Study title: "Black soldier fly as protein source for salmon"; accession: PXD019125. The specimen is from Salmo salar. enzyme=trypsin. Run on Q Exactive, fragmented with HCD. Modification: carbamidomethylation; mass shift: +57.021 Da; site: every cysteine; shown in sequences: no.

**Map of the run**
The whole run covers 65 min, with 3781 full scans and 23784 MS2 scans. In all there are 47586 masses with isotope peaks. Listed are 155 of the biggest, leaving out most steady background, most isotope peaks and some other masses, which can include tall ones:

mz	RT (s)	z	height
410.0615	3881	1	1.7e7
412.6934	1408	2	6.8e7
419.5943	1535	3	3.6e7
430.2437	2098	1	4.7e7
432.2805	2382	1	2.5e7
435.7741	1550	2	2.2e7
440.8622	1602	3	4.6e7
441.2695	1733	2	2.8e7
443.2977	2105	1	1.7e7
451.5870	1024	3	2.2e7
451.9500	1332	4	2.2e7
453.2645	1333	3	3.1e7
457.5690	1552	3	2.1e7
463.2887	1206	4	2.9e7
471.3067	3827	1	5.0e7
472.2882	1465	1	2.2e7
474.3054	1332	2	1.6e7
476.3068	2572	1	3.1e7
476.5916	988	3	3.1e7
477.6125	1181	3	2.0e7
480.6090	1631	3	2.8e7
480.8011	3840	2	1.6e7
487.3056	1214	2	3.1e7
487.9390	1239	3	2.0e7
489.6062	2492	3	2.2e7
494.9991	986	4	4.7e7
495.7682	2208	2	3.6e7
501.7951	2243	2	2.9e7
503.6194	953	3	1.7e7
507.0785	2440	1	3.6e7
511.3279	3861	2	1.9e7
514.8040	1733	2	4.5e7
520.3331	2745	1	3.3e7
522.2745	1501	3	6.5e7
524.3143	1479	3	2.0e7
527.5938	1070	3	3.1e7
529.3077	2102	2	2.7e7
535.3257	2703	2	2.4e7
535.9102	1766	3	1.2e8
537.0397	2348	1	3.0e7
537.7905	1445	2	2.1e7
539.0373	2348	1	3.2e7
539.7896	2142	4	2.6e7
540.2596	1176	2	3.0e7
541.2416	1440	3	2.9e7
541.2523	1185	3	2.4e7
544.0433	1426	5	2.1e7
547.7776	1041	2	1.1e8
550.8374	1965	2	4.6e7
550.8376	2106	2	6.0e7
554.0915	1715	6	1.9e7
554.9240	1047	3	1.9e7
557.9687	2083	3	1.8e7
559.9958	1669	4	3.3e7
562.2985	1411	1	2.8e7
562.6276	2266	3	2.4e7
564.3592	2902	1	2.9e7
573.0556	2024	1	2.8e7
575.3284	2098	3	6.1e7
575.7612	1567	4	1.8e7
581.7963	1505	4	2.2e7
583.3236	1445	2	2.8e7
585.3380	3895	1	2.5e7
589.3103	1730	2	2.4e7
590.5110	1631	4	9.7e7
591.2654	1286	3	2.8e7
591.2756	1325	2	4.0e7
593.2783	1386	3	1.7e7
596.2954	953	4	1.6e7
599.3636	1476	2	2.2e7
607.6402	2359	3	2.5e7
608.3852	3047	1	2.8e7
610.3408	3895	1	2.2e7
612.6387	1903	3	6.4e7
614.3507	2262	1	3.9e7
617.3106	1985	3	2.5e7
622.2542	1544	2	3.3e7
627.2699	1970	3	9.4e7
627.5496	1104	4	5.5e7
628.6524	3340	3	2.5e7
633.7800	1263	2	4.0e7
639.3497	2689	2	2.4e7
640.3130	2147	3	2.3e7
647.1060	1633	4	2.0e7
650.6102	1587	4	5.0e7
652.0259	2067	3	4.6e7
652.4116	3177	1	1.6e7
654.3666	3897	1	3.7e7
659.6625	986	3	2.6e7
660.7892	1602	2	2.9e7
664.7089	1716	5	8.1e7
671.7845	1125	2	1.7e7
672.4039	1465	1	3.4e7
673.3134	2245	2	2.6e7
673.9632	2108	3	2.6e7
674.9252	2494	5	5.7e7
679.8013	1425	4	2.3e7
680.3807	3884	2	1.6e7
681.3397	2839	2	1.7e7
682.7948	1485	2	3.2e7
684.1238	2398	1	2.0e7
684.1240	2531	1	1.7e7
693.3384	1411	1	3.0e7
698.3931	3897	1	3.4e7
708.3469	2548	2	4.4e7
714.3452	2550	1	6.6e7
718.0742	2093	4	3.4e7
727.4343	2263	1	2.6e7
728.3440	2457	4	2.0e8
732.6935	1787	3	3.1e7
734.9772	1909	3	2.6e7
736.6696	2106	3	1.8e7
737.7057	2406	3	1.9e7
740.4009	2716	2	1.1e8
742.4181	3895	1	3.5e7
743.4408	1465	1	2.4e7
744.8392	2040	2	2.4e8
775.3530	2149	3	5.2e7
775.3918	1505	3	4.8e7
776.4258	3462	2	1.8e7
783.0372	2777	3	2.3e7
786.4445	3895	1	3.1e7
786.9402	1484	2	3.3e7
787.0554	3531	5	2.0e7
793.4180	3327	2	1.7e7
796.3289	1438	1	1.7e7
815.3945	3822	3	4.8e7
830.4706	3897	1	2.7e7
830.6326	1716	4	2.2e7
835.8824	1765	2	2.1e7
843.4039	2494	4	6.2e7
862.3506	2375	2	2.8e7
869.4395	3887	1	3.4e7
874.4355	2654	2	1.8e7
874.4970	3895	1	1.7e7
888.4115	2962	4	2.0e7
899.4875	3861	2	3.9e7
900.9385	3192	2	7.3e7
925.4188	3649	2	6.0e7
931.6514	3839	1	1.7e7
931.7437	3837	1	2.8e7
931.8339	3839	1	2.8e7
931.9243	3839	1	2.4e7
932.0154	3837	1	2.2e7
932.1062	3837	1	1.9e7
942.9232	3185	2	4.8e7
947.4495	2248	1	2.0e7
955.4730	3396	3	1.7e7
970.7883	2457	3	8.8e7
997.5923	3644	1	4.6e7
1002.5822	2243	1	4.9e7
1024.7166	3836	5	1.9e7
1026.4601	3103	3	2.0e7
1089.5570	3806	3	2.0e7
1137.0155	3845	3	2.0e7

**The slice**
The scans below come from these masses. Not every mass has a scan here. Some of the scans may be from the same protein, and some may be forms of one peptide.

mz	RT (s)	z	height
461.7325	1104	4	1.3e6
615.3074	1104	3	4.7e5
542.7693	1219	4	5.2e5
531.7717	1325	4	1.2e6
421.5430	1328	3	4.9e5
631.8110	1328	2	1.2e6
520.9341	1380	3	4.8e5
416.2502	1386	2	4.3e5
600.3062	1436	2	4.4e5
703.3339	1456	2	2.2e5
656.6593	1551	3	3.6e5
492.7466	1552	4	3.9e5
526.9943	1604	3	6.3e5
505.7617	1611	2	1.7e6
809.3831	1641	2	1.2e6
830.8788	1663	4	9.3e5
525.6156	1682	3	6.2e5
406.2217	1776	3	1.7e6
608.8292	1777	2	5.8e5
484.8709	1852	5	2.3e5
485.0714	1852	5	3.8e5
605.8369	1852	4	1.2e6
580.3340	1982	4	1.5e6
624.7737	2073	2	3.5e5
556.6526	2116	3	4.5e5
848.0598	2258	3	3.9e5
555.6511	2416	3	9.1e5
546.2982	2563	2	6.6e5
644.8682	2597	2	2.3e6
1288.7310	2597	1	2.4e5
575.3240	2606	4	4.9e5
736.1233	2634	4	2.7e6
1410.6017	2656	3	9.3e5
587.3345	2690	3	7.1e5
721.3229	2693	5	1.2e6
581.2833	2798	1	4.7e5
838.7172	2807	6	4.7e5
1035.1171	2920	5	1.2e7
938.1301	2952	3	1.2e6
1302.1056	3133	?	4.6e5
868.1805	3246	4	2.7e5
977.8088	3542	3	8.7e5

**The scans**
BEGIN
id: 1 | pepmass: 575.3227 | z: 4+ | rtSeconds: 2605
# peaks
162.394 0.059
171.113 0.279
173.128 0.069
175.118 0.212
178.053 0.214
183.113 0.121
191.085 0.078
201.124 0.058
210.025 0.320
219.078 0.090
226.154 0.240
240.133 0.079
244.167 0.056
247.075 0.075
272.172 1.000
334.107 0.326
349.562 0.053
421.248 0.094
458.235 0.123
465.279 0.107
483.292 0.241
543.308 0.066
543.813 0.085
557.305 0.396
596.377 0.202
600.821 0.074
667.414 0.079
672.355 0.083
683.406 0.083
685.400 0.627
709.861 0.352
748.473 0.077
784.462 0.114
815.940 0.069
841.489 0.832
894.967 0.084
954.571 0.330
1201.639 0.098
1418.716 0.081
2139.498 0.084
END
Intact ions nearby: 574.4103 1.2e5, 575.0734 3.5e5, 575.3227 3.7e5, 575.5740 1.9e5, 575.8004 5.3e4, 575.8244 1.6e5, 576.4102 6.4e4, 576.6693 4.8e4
Rank 1: VAIPKGTVLSMDMLGVKVGEPR via the M+1 peak
Conf.: 0.99
Source protein: Sialic acid synthase (LOC123744189, A0ABM3F5Q7)
Assigned peaks: 171.11: b2, 173.13: TV-CO internal, 175.12: y1, 183.11: TV-H2O internal, 191.09: SM-CO internal, 201.12: TV internal, 219.08: SM internal, 226.15: PK internal, 247.08: MD internal, 272.17: y2, 334.11: SMD internal, 421.25: y8 2+, 458.24: y4, 483.29: PKGTV internal, 543.31: y10 2+, 543.81: y10 2+ isotope, 557.31: y5, 596.38: PKGTVL internal, 600.82: y11 2+, 667.41: b7, 672.36: b13 2+, 685.40: y6, 709.86: y13 2+, 748.47: b8-H2O, 784.46: y7, 815.94: y15 2+, 841.49: y8, 894.97: y17 2+, 954.57: y9, 1418.72: y13

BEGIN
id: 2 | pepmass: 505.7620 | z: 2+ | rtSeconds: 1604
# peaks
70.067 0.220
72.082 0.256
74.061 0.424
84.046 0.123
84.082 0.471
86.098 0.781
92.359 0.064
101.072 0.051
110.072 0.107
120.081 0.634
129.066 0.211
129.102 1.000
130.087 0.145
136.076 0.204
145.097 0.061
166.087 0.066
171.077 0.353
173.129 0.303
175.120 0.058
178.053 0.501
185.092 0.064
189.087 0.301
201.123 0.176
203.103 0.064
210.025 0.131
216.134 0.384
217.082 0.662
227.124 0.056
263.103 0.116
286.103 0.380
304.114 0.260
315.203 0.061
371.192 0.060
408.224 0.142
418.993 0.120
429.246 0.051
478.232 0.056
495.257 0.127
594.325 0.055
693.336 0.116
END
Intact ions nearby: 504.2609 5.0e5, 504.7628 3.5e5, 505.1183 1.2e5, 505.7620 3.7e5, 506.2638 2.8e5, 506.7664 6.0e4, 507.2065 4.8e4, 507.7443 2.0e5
Rank 1: TDSIVSKNF
Conf.: 0.99
Source protein: Small ribosomal subunit protein eS21 (RS21, B5XGU1)
Assigned peaks: 72.08: V immonium, 74.06: a1, 84.08: K-NH3 immonium, 86.10: L/I immonium, 120.08: F immonium, 166.09: y1, 173.13: SI-CO internal, 189.09: a2, 201.12: SI internal, 216.13: SK internal, 217.08: b2, 263.10: y2-NH3, 286.10: b3-H2O, 304.11: b3, 315.20: VSK internal, 408.22: y3, 429.25: VSKN internal, 478.23: y4-NH3, 495.26: y4, 594.33: y5

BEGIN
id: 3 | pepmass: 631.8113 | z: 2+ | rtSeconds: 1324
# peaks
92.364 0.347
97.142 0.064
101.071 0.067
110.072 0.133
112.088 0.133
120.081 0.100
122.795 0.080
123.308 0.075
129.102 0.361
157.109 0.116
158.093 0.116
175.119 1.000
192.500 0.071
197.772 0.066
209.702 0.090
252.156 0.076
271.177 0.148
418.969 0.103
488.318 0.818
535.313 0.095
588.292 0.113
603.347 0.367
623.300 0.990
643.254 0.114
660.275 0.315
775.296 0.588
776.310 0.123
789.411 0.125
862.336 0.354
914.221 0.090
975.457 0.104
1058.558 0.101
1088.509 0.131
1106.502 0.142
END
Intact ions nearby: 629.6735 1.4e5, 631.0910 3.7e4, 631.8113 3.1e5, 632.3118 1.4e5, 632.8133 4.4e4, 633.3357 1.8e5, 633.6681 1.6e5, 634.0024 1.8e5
Rank 1: RMGEADDSLLR
Conf.: 0.99
Source protein: Small ribosomal subunit protein eS21 (RS21, B5XGU1)
Assigned peaks: 112.09: R-NH3 immonium, 157.11: y1-H2O, 158.09: y1-NH3, 175.12: y1, 271.18: y2-NH3, 488.32: y4, 603.35: y5, 623.30: parent-NH3 2+, 643.25: b6-NH3, 660.28: b6, 775.30: b7, 789.41: y7, 862.34: b8, 975.46: y9, 1088.51: b10, 1106.50: y10

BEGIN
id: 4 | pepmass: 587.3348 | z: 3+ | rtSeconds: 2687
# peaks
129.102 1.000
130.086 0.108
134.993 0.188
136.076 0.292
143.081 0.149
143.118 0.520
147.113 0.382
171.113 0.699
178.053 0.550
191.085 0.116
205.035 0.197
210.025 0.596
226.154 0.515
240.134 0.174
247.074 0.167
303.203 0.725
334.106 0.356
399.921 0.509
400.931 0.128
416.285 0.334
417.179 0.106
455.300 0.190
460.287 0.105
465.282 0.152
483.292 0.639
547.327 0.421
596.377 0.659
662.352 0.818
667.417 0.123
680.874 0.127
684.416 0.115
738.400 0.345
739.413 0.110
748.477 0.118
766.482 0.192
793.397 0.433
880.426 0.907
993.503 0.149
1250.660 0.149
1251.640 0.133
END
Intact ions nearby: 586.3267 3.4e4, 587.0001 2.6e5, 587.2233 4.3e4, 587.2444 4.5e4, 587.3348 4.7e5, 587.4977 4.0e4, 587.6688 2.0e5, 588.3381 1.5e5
Rank 1: VAIPKGTVLSMDMLGVK via the M+1 peak
Conf.: 0.99
Source protein: Sialic acid synthase (LOC123744189, A0ABM3F5Q7)
Assigned peaks: 129.10: y1-H2O, 130.09: y1-NH3, 143.12: a2, 147.11: y1, 171.11: b2, 226.15: PK internal, 247.07: MD internal, 303.20: y3, 334.11: SMD internal, 416.29: y4, 417.18: DMLG internal, 483.29: PKGTV internal, 547.33: y5, 596.38: PKGTVL internal, 662.35: y6, 667.42: b7, 680.87: y13-H2O 2+, 738.40: y14 2+, 748.48: b8-H2O, 766.48: b8, 793.40: y7, 880.43: y8, 993.50: y9, 1250.66: y12

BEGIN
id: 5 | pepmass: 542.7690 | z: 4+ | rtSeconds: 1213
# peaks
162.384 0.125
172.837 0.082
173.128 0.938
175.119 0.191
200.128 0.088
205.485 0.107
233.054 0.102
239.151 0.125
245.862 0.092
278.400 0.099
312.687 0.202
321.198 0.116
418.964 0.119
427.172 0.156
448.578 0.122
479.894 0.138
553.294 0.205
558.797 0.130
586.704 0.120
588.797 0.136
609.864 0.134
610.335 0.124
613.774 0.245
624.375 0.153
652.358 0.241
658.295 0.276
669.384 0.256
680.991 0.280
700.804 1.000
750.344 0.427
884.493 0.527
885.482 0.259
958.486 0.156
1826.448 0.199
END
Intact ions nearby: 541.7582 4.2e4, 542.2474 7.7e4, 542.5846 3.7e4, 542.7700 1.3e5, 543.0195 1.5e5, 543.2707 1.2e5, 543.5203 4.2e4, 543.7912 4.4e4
Rank 1: KGRPMVVSSGMQSMETMRR
Conf.: 0.60
Source protein: a variant or close relative of Sialic acid synthase (LOC123744189, A0ABM3F5Q7), if the peptide is right
Assigned peaks: 175.12: y1, 553.29: b5-NH3, 613.77: y10 2+, 652.36: b6-NH3, 669.38: b6, 700.80: y12 2+, 750.34: y13 2+

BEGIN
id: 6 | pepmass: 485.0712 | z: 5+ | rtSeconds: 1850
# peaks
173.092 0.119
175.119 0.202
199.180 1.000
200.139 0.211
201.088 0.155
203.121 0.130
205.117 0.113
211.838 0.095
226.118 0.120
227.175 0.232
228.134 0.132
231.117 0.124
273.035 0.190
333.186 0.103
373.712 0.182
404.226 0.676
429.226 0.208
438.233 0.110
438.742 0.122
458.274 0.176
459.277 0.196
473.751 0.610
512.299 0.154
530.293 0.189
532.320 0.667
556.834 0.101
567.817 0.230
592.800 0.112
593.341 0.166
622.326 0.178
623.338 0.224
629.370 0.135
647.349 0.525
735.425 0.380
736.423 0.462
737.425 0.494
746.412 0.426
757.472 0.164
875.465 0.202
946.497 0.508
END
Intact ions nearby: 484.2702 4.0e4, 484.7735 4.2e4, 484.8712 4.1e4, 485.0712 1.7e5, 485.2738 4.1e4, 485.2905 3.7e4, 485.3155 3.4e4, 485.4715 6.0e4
Rank 1: IIGAKDHASIQINIAEVDKATGR via the M+1 peak
Conf.: 0.98
Source protein: Small ribosomal subunit protein eS21 (RS21, B5XGU1)
Assigned peaks: 173.09: AT internal, 175.12: y1, 199.18: a2, 200.14: AK internal, 201.09: AE internal, 227.18: b2, 228.13: IN internal, 333.19: y3, 373.71: y7 2+, 404.23: y4, 429.23: y8-H2O 2+, 438.23: y8 2+, 473.75: y9 2+, 530.29: y10 2+, 532.32: y5, 567.82: b11 2+, 647.35: y6, 746.41: y7, 875.47: y8, 946.50: y9

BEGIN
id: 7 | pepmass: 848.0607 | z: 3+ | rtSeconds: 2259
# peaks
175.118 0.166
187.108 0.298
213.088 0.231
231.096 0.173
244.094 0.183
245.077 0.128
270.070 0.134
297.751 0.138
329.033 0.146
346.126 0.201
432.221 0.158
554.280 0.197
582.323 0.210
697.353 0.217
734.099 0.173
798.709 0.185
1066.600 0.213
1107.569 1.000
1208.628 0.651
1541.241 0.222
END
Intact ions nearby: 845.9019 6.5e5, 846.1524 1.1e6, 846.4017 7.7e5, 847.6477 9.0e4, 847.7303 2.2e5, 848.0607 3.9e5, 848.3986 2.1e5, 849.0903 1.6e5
Rank 1: SVTEDVEEDESITPDVVDSYGKK via the M+1 peak
Conf.: 0.60
Source protein: a variant or close relative of Sialic acid synthase (LOC123744189, A0ABM3F5Q7), if the peptide is right
Assigned peaks: 187.11: b2, 213.09: PD internal, 231.10: TE internal, 245.08: ED internal, 346.13: TED internal, 554.28: y10 2+, 582.32: y5, 697.35: y6, 1107.57: y10, 1208.63: y11

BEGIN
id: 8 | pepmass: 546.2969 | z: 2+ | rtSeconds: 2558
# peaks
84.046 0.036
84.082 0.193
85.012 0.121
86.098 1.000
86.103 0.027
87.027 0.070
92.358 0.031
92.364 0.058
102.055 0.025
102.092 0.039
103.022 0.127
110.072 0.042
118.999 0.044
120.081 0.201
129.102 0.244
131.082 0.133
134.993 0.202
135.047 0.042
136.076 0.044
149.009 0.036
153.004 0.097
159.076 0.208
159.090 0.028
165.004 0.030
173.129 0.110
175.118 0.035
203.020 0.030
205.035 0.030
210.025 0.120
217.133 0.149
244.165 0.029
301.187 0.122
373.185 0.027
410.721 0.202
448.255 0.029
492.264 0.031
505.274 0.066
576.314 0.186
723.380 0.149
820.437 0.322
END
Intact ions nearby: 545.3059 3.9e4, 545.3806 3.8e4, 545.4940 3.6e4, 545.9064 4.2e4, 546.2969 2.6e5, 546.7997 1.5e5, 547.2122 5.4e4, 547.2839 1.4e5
Rank 1: SALPFAGFGPK
Conf.: 0.99
Source protein: PDZ and LIM domain protein 1 (PDLI1, B5X7N9)
Assigned peaks: 84.08: K-NH3 immonium, 86.10: L/I immonium, 120.08: F immonium, 129.10: y1-H2O, 131.08: a2, 159.08: b2, 244.17: y2, 301.19: y3, 373.19: PFAG internal, 410.72: y8 2+, 448.26: y4, 505.27: y5, 576.31: y6, 723.38: y7, 820.44: y8

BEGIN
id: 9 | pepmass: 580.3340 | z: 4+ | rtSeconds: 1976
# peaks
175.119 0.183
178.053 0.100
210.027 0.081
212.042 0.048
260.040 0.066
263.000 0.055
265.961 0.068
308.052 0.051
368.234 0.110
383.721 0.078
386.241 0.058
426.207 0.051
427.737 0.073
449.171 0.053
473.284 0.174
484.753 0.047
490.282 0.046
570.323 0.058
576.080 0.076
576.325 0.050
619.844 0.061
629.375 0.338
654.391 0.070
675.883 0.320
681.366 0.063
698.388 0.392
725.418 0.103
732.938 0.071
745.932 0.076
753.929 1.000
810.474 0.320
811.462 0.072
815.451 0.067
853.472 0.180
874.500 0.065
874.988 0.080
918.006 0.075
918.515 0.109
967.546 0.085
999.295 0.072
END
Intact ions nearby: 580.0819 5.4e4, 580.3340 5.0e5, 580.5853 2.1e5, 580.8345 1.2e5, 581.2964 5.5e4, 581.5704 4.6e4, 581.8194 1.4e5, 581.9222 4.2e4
Rank 1: KGLSPSQIGVILRDSHGVAQVR via the M+1 peak
Conf.: 0.99
Source protein: Small ribosomal subunit protein uS15 (RS13, C0H753)
Assigned peaks: 175.12: y1, 368.23: b4-H2O, 383.72: y7 2+, 386.24: b4, 473.28: y4, 484.75: y9 2+, 570.32: b6, 629.38: y6, 675.88: y12 2+, 681.37: b7-NH3, 698.39: b7, 725.42: y13 2+, 732.94: b14 2+, 753.93: y14 2+, 810.47: y15 2+, 811.46: b8, 853.47: y8, 874.50: y16 2+, 918.01: y17 2+, 918.52: y17 2+ isotope, 967.55: b10

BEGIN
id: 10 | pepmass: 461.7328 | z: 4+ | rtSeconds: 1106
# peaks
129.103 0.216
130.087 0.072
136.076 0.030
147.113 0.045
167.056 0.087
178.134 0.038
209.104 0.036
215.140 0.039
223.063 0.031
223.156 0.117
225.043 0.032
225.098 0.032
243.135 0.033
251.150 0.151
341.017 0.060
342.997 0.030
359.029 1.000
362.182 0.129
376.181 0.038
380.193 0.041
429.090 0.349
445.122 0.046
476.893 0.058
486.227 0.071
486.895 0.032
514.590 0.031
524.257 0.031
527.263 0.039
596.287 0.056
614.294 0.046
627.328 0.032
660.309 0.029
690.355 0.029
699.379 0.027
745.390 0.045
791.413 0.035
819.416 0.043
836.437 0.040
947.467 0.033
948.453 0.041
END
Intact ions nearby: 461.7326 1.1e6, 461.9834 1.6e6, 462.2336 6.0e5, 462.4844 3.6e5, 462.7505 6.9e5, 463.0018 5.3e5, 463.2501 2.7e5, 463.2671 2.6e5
Rank 1: HLEFSHEQYRELQK
Conf.: 0.99
Source protein: Sialic acid synthase (LOC123744189, A0ABM3F5Q7)
Assigned peaks: 129.10: y1-H2O, 130.09: y1-NH3, 136.08: Y immonium, 147.11: y1, 223.16: a2, 251.15: b2, 362.18: b3-H2O, 376.18: b6 2+, 380.19: b3, 486.23: b11 3+, 527.26: b4, 596.29: b5-H2O, 614.29: b5

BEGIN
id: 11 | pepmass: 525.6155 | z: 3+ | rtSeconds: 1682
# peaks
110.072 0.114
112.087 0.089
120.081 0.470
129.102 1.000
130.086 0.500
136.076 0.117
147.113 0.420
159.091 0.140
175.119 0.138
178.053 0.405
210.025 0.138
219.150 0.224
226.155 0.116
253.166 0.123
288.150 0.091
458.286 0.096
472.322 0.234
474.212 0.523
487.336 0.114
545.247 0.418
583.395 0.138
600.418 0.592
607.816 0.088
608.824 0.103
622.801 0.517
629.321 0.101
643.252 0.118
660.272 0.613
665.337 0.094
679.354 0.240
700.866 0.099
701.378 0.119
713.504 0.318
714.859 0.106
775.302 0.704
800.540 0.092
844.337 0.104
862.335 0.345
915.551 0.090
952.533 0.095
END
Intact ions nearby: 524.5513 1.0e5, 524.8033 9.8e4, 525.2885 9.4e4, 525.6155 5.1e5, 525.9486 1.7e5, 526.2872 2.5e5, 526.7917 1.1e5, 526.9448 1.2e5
Relative to scan 3, the neutral mass is about 312.22 Da heavier. The peaks in common include scan 3's b6, b7 and b8. Shifted by that mass: that scan's y1 to 487.34 (y4 here), y4 to 800.54 (y7 here), y5 to 915.55 (y8 here).
Rank 1: RMGEADDSLLRLAK
Conf.: 0.99
Source protein: Small ribosomal subunit protein eS21 (RS21, B5XGU1)
Assigned peaks: 112.09: R-NH3 immonium, 129.10: y1-H2O, 130.09: y1-NH3, 147.11: y1, 288.15: b2, 458.29: y8 2+, 474.21: b4, 487.34: y4, 545.25: b5, 583.40: y5-NH3, 600.42: y5, 622.80: b11 2+, 643.25: b6-NH3, 660.27: b6, 679.35: b12 2+, 700.87: y13-H2O 2+, 713.50: y6, 714.86: b13 2+, 775.30: b7, 800.54: y7, 844.34: b8-H2O, 862.34: b8, 915.55: y8

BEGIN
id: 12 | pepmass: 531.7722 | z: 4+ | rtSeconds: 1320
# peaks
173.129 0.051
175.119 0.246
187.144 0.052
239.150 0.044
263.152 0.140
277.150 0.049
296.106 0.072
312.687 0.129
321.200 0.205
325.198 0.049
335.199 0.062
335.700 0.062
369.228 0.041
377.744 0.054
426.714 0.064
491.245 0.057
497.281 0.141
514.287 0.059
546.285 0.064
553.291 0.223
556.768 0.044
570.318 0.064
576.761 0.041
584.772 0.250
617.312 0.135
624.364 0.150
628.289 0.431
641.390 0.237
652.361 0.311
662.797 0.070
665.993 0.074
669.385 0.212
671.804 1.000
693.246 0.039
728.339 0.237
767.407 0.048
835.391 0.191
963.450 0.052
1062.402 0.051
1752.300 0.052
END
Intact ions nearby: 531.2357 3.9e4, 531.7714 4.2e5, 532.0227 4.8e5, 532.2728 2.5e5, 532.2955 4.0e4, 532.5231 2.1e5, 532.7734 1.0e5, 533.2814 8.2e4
Rank 1: KGRPMVISSGMQSMATMRR
Conf.: 0.90
Source protein: Sialic acid synthase (LOC123744189, A0ABM3F5Q7)
Assigned peaks: 175.12: y1, 277.15: b5-NH3 2+, 325.20: b3-NH3, 335.20: b6 2+, 426.71: y7 2+, 546.29: y4-NH3, 553.29: b5-NH3, 570.32: b5, 584.77: y10 2+, 617.31: y5-NH3, 628.29: y11 2+, 641.39: a6, 652.36: b6-NH3, 662.80: y12-H2O 2+, 665.99: y18 3+, 669.39: b6, 671.80: y12 2+, 728.34: y13 2+, 835.39: y7-NH3, 963.45: y8-NH3

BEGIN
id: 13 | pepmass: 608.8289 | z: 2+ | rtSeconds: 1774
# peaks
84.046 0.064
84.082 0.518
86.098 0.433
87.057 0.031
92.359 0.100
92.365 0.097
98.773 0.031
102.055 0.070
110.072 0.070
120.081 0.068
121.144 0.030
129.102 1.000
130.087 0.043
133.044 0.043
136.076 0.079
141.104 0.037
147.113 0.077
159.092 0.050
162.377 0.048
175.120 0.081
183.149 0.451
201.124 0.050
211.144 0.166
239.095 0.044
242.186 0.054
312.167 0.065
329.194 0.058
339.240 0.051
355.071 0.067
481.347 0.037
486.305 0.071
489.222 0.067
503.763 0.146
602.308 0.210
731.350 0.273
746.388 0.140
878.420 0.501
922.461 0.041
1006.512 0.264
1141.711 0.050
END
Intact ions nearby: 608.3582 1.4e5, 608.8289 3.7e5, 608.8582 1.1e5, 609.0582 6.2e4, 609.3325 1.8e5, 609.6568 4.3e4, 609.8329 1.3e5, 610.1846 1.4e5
Rank 1: PLKFELCPGR
Conf.: 0.99
Source protein: Sialic acid synthase (LOC123744189, A0ABM3F5Q7)
Assigned peaks: 84.05: E-H2O immonium, 84.08: K-NH3 immonium, 86.10: L/I immonium, 102.06: E immonium, 120.08: F immonium, 133.04: C(cam) immonium, 175.12: y1, 183.15: a2, 211.14: b2, 242.19: LK internal, 312.17: y3-NH3, 329.19: y3, 339.24: b3, 486.31: b4, 489.22: y4, 503.76: y8 2+, 602.31: y5, 731.35: y6, 878.42: y7, 1006.51: y8

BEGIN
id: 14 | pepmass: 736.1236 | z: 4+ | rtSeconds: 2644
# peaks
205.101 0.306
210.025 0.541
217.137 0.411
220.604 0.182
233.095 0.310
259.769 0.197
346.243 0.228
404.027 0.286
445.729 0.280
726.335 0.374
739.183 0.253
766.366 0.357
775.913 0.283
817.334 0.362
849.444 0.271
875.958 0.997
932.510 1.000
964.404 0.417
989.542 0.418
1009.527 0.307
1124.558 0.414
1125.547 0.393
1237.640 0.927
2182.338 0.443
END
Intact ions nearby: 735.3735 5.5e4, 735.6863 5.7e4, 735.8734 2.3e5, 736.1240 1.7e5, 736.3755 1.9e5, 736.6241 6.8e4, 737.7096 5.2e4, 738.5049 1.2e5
Rank 1: MIGGSNPCFIIAEIGQNHQGDIEIAKK via the M+1 peak
Conf.: 0.60
Source protein: Sialic acid synthase (LOC123744189, A0ABM3F5Q7), if the peptide is right
Assigned peaks: 217.14: a2, 346.24: y3, 775.91: y14 2+, 817.33: b8, 875.96: y16 2+, 932.51: y17 2+, 964.40: b9

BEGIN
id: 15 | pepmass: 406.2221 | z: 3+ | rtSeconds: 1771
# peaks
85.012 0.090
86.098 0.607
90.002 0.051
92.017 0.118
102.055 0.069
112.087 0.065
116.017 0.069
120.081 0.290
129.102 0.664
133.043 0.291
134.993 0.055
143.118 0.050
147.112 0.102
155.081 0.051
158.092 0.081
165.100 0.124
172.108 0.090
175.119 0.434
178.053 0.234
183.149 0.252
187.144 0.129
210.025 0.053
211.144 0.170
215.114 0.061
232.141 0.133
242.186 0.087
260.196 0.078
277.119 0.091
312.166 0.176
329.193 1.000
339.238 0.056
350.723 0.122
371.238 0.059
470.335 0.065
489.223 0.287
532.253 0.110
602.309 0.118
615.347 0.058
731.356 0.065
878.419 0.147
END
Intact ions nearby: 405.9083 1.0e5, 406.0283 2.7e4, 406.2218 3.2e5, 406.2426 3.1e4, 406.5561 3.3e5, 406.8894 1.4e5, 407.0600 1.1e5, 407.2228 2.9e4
Same neutral mass as scan 13, at another charge and at about the same time. Recurring here: scan 13's b2, b3, y1, y3, y4, y5, y6 and y7.
Rank 1: PLKFELCPGR
Conf.: 0.99
Source protein: Sialic acid synthase (LOC123744189, A0ABM3F5Q7)
Assigned peaks: 86.10: L/I immonium, 102.06: E immonium, 112.09: R-NH3 immonium, 120.08: F immonium, 133.04: C(cam) immonium, 155.08: PG internal, 158.09: y1-NH3, 165.10: y3 2+, 175.12: y1, 183.15: a2, 211.14: b2, 215.11: y2-NH3, 232.14: y2, 242.19: LK internal, 277.12: FE internal, 312.17: y3-NH3, 329.19: y3, 339.24: b3, 489.22: y4, 602.31: y5, 615.35: b5, 731.36: y6, 878.42: y7

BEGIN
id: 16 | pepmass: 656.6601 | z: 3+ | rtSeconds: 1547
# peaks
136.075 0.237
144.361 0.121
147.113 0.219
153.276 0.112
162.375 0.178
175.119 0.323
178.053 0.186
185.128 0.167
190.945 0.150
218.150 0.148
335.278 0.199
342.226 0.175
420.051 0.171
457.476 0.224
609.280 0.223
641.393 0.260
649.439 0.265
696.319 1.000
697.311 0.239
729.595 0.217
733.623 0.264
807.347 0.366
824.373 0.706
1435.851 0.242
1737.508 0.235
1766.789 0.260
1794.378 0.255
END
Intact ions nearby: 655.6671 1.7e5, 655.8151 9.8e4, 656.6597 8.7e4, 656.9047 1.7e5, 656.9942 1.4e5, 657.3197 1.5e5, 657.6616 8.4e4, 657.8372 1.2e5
Rank 1: KGRPMVISSGMQSMATMR
Conf.: 0.90
Source protein: Sialic acid synthase (LOC123744189, A0ABM3F5Q7)
Assigned peaks: 175.12: y1, 342.23: b3, 609.28: y5, 696.32: y6, 807.35: y7-NH3, 824.37: y7

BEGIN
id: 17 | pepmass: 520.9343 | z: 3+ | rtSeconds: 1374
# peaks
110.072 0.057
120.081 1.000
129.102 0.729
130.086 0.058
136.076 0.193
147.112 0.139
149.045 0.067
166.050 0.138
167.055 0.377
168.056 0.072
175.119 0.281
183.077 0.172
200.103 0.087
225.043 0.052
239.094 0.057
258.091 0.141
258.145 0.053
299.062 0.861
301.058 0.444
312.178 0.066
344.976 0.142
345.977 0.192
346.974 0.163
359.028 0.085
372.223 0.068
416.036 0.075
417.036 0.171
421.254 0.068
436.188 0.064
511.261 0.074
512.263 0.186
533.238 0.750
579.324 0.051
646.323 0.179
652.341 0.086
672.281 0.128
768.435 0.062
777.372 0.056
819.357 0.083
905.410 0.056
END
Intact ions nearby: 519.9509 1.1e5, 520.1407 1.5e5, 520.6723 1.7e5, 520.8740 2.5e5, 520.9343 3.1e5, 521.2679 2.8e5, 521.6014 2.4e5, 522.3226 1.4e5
Rank 1: AQGTGIKQMLPCEK
Conf.: 0.99
Source protein: Sialic acid synthase (LOC123744189, A0ABM3F5Q7)
Assigned peaks: 129.10: y1-H2O, 130.09: y1-NH3, 147.11: y1, 183.08: b2-NH3, 200.10: b2, 258.15: y2-H2O, 436.19: y3, 533.24: y4, 646.32: y5, 777.37: y6, 905.41: y7

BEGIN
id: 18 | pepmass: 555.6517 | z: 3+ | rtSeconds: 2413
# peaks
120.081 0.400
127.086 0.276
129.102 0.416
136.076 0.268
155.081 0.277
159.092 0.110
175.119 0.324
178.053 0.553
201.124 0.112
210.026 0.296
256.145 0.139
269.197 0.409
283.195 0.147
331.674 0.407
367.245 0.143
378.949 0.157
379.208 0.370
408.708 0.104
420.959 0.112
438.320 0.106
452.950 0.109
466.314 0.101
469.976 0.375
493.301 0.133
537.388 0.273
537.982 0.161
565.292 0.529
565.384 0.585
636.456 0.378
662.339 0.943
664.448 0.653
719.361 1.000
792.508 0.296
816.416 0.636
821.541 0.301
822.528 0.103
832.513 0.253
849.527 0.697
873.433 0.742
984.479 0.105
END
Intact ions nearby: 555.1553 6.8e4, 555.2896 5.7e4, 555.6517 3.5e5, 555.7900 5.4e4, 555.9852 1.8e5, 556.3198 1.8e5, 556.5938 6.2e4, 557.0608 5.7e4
Rank 1: PLRVVVQGPGPWGFR
Conf.: 0.99
Source protein: PDZ and LIM domain protein 1 (PDLI1, B5X7N9)
Assigned peaks: 120.08: F immonium, 127.09: GP-CO internal, 155.08: GP internal, 159.09: W immonium, 175.12: y1, 283.20: b5 2+, 331.67: y5 2+, 367.25: b3, 379.21: y3, 408.71: y7 2+, 438.32: a4, 466.31: b4, 493.30: b10-H2O 2+, 537.39: a5, 565.29: y4, 565.38: b5, 636.46: a6, 662.34: y5, 664.45: b6, 719.36: y6, 792.51: b7, 816.42: y7, 849.53: b8, 873.43: y8, 984.48: y9-NH3

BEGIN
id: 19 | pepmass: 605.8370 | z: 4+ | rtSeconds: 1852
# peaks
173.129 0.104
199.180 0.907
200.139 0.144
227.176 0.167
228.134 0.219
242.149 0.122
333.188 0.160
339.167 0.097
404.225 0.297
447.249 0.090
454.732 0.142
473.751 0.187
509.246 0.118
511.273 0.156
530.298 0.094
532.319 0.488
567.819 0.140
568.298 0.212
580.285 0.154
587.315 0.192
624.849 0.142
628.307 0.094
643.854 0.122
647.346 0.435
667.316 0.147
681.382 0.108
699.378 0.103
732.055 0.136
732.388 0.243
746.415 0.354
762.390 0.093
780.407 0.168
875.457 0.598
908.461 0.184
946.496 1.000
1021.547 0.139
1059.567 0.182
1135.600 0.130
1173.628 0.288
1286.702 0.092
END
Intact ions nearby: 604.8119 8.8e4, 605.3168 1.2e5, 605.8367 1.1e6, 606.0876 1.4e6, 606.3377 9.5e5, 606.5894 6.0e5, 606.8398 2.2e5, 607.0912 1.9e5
Rank 1: IIGAKDHASIQINIAEVDKATGR
Conf.: 0.98
Source protein: Small ribosomal subunit protein eS21 (RS21, B5XGU1)
Assigned peaks: 199.18: a2, 200.14: AK internal, 227.18: b2, 228.13: IN internal, 242.15: IQ internal, 333.19: y3, 404.23: y4, 447.25: b9 2+, 473.75: y9 2+, 530.30: y10 2+, 532.32: y5, 567.82: b11 2+, 587.32: y11 2+, 643.85: y12 2+, 647.35: y6, 681.38: b13 2+, 699.38: y13-NH3 2+, 732.06: y21 3+, 732.39: y21 3+ isotope, 746.42: y7, 875.46: y8, 946.50: y9, 1173.63: y11, 1286.70: y12

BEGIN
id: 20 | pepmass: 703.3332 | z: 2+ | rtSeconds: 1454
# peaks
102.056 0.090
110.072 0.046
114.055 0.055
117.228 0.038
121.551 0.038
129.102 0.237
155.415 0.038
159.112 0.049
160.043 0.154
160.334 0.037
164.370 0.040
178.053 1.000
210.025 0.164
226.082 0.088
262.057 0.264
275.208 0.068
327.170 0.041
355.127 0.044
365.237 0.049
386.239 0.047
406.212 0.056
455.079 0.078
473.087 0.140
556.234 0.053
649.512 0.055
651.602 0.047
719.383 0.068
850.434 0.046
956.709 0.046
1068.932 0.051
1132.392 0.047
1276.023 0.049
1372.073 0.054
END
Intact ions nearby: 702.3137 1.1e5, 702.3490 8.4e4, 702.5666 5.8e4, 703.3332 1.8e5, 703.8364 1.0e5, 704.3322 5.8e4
Rank 1: [Acetyl]-AENQAMSEVEKK
Conf.: 0.90
Source protein: Lupus La protein homolog B (LOC106586213, A0A1S3PM31)
Assigned peaks: 102.06: E immonium, 114.06: b1, 129.10: y1-H2O, 275.21: y2, 386.24: y3-H2O, 556.23: b5, 719.38: y6, 850.43: y7

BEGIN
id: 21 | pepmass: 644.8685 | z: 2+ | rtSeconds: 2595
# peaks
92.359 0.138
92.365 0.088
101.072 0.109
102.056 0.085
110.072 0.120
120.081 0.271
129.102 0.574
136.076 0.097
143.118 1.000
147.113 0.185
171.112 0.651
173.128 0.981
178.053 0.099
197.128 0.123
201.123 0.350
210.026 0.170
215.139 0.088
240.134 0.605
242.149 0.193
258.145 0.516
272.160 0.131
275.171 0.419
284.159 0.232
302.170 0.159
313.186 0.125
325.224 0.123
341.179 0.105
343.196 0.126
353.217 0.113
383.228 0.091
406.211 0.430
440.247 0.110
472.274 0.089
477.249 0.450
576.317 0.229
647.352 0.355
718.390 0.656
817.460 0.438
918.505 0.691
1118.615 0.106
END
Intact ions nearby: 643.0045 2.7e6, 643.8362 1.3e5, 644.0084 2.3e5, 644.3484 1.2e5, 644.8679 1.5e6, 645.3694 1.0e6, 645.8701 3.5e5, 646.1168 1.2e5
Rank 1: GISITVAAVAMGAK
Conf.: 0.99
Source protein: Sialic acid synthase (LOC123744189, A0ABM3F5Q7)
Assigned peaks: 129.10: y1-H2O, 143.12: a2, 147.11: y1, 171.11: b2, 197.13: IT-H2O internal, 201.12: y2-NH3, 215.14: IT internal, 240.13: b3-H2O, 242.15: VAA internal, 258.15: b3, 272.16: TVA internal, 275.17: y3, 284.16: SIT-H2O internal, 302.17: SIT internal, 313.19: AAVA internal, 343.20: TVAA internal, 353.22: b4-H2O, 406.21: y4, 472.27: b5, 477.25: y5, 576.32: y6, 647.35: y7, 718.39: y8, 817.46: y9, 918.51: y10, 1118.62: y12

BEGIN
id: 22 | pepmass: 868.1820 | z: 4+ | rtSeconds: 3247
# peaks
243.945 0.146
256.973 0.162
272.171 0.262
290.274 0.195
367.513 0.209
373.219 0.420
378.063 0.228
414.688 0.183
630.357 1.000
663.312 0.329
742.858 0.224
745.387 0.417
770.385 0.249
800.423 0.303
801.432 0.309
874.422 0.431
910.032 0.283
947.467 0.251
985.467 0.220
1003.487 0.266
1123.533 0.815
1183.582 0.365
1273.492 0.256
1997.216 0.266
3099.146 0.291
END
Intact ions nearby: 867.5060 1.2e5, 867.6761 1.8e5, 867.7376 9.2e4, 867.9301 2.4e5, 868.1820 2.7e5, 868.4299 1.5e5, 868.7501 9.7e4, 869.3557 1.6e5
Rank 1: VGEPRGVSPEDMAQLVGKAVTEDVEEDGSITPR via the M+2 peak
Conf.: 0.90
Source protein: Sialic acid synthase (LOC123744189, A0ABM3F5Q7)
Assigned peaks: 272.17: y2, 373.22: y3, 630.36: y6, 663.31: b13 2+, 745.39: y7, 874.42: y8, 985.47: y9-H2O, 1123.53: b11, 1183.58: b23 2+

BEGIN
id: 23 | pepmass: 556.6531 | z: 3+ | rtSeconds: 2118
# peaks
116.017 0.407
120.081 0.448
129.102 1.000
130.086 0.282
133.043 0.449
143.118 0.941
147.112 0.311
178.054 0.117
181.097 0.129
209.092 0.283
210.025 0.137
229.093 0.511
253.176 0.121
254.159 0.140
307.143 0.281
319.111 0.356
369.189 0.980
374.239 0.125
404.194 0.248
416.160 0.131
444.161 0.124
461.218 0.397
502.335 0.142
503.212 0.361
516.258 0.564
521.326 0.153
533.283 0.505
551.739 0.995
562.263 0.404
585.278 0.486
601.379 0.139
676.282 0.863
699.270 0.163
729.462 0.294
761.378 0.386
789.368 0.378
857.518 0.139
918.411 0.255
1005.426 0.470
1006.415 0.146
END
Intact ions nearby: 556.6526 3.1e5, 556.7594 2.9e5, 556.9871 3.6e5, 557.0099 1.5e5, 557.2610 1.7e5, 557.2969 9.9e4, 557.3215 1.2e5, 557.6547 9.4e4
Rank 1: GLNNVEALQNLKNLK
Conf.: 0.90
Source protein: Acidic leucine-rich nuclear phosphoprotein 32 family member (LOC106588334, A0A1S3PYI5)
Assigned peaks: 129.10: y1-H2O, 130.09: y1-NH3, 143.12: a2, 147.11: y1, 374.24: y3, 502.34: y4, 521.33: y9 2+, 729.46: y6, 857.52: y7

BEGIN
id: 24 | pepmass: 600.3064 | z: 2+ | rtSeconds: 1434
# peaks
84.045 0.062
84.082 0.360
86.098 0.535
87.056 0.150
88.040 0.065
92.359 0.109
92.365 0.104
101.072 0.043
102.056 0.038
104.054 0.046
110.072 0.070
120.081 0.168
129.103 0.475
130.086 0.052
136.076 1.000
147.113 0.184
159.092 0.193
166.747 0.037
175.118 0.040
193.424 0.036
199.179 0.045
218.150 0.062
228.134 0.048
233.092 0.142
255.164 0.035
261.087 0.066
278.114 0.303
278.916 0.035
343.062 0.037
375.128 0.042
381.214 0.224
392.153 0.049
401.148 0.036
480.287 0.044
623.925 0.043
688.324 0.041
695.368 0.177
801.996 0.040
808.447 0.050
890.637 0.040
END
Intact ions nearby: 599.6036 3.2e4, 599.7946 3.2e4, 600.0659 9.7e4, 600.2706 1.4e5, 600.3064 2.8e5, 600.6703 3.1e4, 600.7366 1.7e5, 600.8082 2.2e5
Rank 1: YNNLGSAVYAK
Conf.: 0.99
Source protein: RNA-binding protein 45 (rbm45, A0A1S3MU34)
Assigned peaks: 84.08: K-NH3 immonium, 86.10: L/I immonium, 87.06: N immonium, 129.10: y1-H2O, 130.09: y1-NH3, 136.08: Y immonium, 147.11: y1, 218.15: y2, 228.13: NL internal, 261.09: b2-NH3, 278.11: b2, 375.13: b3-NH3, 381.21: y3, 392.15: b3, 480.29: y4, 695.37: y7, 808.45: y8

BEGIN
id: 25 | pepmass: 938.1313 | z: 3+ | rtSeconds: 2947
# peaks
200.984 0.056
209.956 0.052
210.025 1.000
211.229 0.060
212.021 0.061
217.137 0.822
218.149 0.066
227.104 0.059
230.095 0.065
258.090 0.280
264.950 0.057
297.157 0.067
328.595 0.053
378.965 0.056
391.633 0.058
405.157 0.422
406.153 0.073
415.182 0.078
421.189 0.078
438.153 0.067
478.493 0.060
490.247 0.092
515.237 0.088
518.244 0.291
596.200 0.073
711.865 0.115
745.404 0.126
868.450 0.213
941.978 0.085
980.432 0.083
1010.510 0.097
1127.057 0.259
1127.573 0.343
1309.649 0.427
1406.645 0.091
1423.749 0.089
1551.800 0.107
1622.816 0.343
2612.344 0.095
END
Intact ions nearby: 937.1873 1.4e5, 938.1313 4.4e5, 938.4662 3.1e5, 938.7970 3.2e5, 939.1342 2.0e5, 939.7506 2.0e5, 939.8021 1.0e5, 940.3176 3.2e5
Rank 1: MIGGSNPCFIIAEIGQNHQGDIEIAK
Conf.: 0.90
Source protein: Sialic acid synthase (LOC123744189, A0ABM3F5Q7)
Assigned peaks: 217.14: a2, 218.15: y2, 405.16: PCF internal, 415.18: GDIE internal, 421.19: CFI internal, 711.87: y13 2+, 745.40: y7, 868.45: y16 2+, 1010.51: y9, 1127.06: y20 2+, 1309.65: y12, 1551.80: y14, 1622.82: y15

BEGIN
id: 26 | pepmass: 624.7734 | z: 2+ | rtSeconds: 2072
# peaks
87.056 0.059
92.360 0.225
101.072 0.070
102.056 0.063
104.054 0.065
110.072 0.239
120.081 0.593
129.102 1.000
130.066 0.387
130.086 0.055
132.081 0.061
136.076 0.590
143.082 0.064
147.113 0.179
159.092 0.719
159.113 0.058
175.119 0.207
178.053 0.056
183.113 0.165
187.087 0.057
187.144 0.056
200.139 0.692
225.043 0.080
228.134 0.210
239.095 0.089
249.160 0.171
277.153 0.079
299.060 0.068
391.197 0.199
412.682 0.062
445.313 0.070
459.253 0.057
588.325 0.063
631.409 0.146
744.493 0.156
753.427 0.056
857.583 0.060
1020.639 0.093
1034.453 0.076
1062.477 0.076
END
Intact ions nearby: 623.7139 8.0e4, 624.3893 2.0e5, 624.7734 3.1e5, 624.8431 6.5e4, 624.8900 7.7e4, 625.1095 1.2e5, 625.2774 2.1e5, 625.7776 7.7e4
Rank 1: no reliable match

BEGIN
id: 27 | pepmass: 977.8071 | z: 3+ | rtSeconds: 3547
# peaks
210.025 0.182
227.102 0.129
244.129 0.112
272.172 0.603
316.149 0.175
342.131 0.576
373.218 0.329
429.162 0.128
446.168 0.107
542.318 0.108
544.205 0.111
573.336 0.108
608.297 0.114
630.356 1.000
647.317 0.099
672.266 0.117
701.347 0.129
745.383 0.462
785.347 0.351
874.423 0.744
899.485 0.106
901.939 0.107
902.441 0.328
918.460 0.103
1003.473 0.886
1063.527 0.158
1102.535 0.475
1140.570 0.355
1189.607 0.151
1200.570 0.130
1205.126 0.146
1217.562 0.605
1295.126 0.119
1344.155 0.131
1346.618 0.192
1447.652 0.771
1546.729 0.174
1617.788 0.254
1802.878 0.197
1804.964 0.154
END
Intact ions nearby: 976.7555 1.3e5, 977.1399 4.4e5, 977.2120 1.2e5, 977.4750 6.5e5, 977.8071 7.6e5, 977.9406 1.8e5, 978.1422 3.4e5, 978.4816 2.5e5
Rank 1: GVSPEDMAQLVGKAVTEDVEEDGSITPR via the M+2 peak
Conf.: 0.95
Source protein: Sialic acid synthase (LOC123744189, A0ABM3F5Q7)
Assigned peaks: 227.10: PE internal, 244.13: b3, 272.17: y2, 342.13: PED internal, 373.22: y3, 429.16: SPED internal, 446.17: DMAQ internal, 544.21: PEDMA internal, 573.34: y5, 630.36: y6, 672.27: PEDMAQ internal, 745.38: y7, 874.42: y8, 901.94: y17 2+, 902.44: y17 2+ isotope, 1003.47: y9, 1063.53: y20-NH3 2+, 1102.54: y10, 1217.56: y11, 1295.13: y24 2+, 1346.62: y12, 1447.65: y13, 1546.73: y14, 1802.88: y17

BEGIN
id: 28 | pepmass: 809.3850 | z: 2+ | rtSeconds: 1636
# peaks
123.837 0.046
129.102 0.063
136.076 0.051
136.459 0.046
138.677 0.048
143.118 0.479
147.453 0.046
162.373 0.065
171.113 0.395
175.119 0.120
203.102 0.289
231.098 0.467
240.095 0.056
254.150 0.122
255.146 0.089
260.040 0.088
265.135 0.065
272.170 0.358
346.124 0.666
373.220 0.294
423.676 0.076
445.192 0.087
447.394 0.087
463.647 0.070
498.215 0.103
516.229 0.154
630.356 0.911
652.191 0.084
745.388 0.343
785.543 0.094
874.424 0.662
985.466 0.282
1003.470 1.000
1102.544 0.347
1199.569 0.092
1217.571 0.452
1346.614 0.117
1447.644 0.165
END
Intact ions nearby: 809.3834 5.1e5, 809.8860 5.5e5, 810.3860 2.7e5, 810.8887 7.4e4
Rank 1: AVTEDVEEDGSITPR
Conf.: 0.99
Source protein: Sialic acid synthase (LOC123744189, A0ABM3F5Q7)
Assigned peaks: 143.12: a2, 171.11: b2, 175.12: y1, 203.10: TE-CO internal, 231.10: TE internal, 254.15: b3-H2O, 255.15: y2-NH3, 272.17: y2, 346.12: TED internal, 373.22: y3, 445.19: VTED internal, 498.22: b5-H2O, 516.23: b5, 630.36: y6, 745.39: y7, 874.42: y8, 985.47: y9-H2O, 1003.47: y9, 1102.54: y10, 1199.57: y11-H2O, 1217.57: y11, 1346.61: b13, 1447.64: y13

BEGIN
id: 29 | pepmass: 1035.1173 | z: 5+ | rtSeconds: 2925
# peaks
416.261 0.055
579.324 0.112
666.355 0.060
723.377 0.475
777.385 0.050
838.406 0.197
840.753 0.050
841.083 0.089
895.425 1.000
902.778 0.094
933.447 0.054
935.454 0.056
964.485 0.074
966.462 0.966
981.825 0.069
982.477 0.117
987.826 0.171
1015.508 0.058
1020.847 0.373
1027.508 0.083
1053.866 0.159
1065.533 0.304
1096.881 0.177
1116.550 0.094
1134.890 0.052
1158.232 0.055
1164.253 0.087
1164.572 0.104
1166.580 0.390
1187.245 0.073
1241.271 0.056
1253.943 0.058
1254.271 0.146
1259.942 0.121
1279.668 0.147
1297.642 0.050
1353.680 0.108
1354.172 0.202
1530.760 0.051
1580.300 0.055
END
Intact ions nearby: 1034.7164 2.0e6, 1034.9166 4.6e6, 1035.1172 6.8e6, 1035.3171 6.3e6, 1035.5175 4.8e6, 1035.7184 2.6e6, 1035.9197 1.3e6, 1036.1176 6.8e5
Rank 1: unknown

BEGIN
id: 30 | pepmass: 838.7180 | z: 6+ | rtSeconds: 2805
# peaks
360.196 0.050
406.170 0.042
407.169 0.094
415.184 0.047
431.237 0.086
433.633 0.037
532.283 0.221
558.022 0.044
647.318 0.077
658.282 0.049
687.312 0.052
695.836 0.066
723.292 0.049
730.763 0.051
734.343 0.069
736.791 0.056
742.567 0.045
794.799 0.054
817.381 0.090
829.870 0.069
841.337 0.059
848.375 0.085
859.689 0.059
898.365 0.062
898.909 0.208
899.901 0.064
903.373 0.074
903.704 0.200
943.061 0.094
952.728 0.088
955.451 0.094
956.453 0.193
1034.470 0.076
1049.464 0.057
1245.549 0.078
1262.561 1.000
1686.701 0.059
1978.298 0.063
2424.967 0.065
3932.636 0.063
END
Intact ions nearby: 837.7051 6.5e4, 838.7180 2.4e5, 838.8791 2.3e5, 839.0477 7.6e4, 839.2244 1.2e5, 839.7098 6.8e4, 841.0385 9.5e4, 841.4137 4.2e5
Rank 1: unidentified

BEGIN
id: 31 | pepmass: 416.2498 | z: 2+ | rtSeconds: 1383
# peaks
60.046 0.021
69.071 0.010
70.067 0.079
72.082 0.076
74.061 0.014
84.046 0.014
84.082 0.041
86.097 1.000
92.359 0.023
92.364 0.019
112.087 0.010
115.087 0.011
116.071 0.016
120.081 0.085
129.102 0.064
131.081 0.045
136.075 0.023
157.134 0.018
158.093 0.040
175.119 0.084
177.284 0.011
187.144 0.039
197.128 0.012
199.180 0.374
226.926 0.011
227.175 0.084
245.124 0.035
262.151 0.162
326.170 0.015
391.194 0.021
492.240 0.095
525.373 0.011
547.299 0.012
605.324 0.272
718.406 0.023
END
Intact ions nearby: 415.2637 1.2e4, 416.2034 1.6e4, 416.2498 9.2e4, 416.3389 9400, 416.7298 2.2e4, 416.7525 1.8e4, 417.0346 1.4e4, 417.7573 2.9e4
Rank 1: LILTESR
Conf.: 0.99
Source protein: Small ribosomal subunit protein uS15 (RS13, C0H753)
Assigned peaks: 84.05: E-H2O immonium, 86.10: L/I immonium, 112.09: R-NH3 immonium, 158.09: y1-NH3, 175.12: y1, 199.18: a2, 227.18: b2, 245.12: y2-NH3, 262.15: y2, 391.19: y3, 492.24: y4, 605.32: y5, 718.41: y6

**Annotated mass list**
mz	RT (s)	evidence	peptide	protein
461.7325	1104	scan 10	HLEFSHEQYRELQK	Sialic acid synthase (A0ABM3F5Q7)
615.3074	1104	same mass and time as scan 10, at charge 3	HLEFSHEQYRELQK	Sialic acid synthase (A0ABM3F5Q7)
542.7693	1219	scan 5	KGRPMVVSSGMQSMETMRR (uncertain)	a variant or close relative of Sialic acid synthase (A0ABM3F5Q7), if the peptide is right
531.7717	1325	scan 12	KGRPMVISSGMQSMATMRR	Sialic acid synthase (A0ABM3F5Q7)
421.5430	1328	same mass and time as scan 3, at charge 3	RMGEADDSLLR	RS21
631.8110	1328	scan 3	RMGEADDSLLR	RS21
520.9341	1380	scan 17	AQGTGIKQMLPCEK	Sialic acid synthase (A0ABM3F5Q7)
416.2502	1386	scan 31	LILTESR	RS13
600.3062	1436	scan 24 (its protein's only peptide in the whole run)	YNNLGSAVYAK	rbm45 (rests on one peptide)
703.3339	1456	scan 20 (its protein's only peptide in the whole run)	[Acetyl]-AENQAMSEVEKK	Lupus La protein homolog B (A0A1S3PM31) (rests on one peptide)
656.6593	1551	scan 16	KGRPMVISSGMQSMATMR	Sialic acid synthase (A0ABM3F5Q7)
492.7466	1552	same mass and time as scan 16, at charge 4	KGRPMVISSGMQSMATMR	Sialic acid synthase (A0ABM3F5Q7)
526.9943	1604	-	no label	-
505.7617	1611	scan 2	TDSIVSKNF	RS21
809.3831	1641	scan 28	AVTEDVEEDGSITPR	Sialic acid synthase (A0ABM3F5Q7)
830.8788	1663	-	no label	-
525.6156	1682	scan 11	RMGEADDSLLRLAK	RS21
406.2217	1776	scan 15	PLKFELCPGR	Sialic acid synthase (A0ABM3F5Q7)
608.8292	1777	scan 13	PLKFELCPGR	Sialic acid synthase (A0ABM3F5Q7)
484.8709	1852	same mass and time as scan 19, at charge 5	IIGAKDHASIQINIAEVDKATGR	RS21
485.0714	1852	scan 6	IIGAKDHASIQINIAEVDKATGR via the M+1 peak	RS21
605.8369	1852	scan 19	IIGAKDHASIQINIAEVDKATGR	RS21
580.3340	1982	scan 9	KGLSPSQIGVILRDSHGVAQVR via the M+1 peak	RS13
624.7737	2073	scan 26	no label	-
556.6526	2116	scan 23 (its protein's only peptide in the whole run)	GLNNVEALQNLKNLK	Acidic leucine-rich nuclear phosphoprotein 32 family member (A0A1S3PYI5) (rests on one peptide)
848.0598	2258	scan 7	SVTEDVEEDESITPDVVDSYGKK via the M+1 peak (uncertain)	a variant or close relative of Sialic acid synthase (A0ABM3F5Q7), if the peptide is right
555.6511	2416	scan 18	PLRVVVQGPGPWGFR	PDLI1
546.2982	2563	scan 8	SALPFAGFGPK	PDLI1
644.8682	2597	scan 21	GISITVAAVAMGAK	Sialic acid synthase (A0ABM3F5Q7)
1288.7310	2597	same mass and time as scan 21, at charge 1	GISITVAAVAMGAK	Sialic acid synthase (A0ABM3F5Q7)
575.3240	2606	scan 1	VAIPKGTVLSMDMLGVKVGEPR via the M+1 peak	Sialic acid synthase (A0ABM3F5Q7)
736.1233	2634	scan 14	MIGGSNPCFIIAEIGQNHQGDIEIAKK via the M+1 peak (uncertain)	Sialic acid synthase (A0ABM3F5Q7), if the peptide is right
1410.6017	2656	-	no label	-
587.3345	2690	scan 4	VAIPKGTVLSMDMLGVK via the M+1 peak	Sialic acid synthase (A0ABM3F5Q7)
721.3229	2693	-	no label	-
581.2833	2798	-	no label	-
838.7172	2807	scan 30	no label	-
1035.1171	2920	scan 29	no label	-
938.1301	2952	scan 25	MIGGSNPCFIIAEIGQNHQGDIEIAK	Sialic acid synthase (A0ABM3F5Q7)
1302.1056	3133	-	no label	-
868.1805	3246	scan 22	VGEPRGVSPEDMAQLVGKAVTEDVEEDGSITPR via the M+2 peak	Sialic acid synthase (A0ABM3F5Q7)
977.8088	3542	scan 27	GVSPEDMAQLVGKAVTEDVEEDGSITPR via the M+2 peak	Sialic acid synthase (A0ABM3F5Q7)

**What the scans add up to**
- Scans 1, 4, 10, 12, 13, 15, 16, 17, 21, 22, 25, 27 and 28: 12 peptides of Sialic acid synthase (LOC123744189, A0ABM3F5Q7). These scans cover residues 2-37, 87-100, 149-167, 220-233, 272-285 and 299-348 of its 357 residues. Scans 5, 7 and 14 may belong here too.
- Scans 2, 3, 6, 11 and 19: 4 peptides of Small ribosomal subunit protein eS21 (RS21, B5XGU1). These scans cover residues 39-61 and 77-99 of its 99 residues.
- Scans 8 and 18: 2 peptides of PDZ and LIM domain protein 1 (PDLI1, B5X7N9). These scans cover residues 2-16 and 122-132 of its 310 residues.
- Scans 9 and 31: 2 peptides of Small ribosomal subunit protein uS15 (RS13, C0H753). These scans cover residues 158-179 and 230-236 of its 266 residues.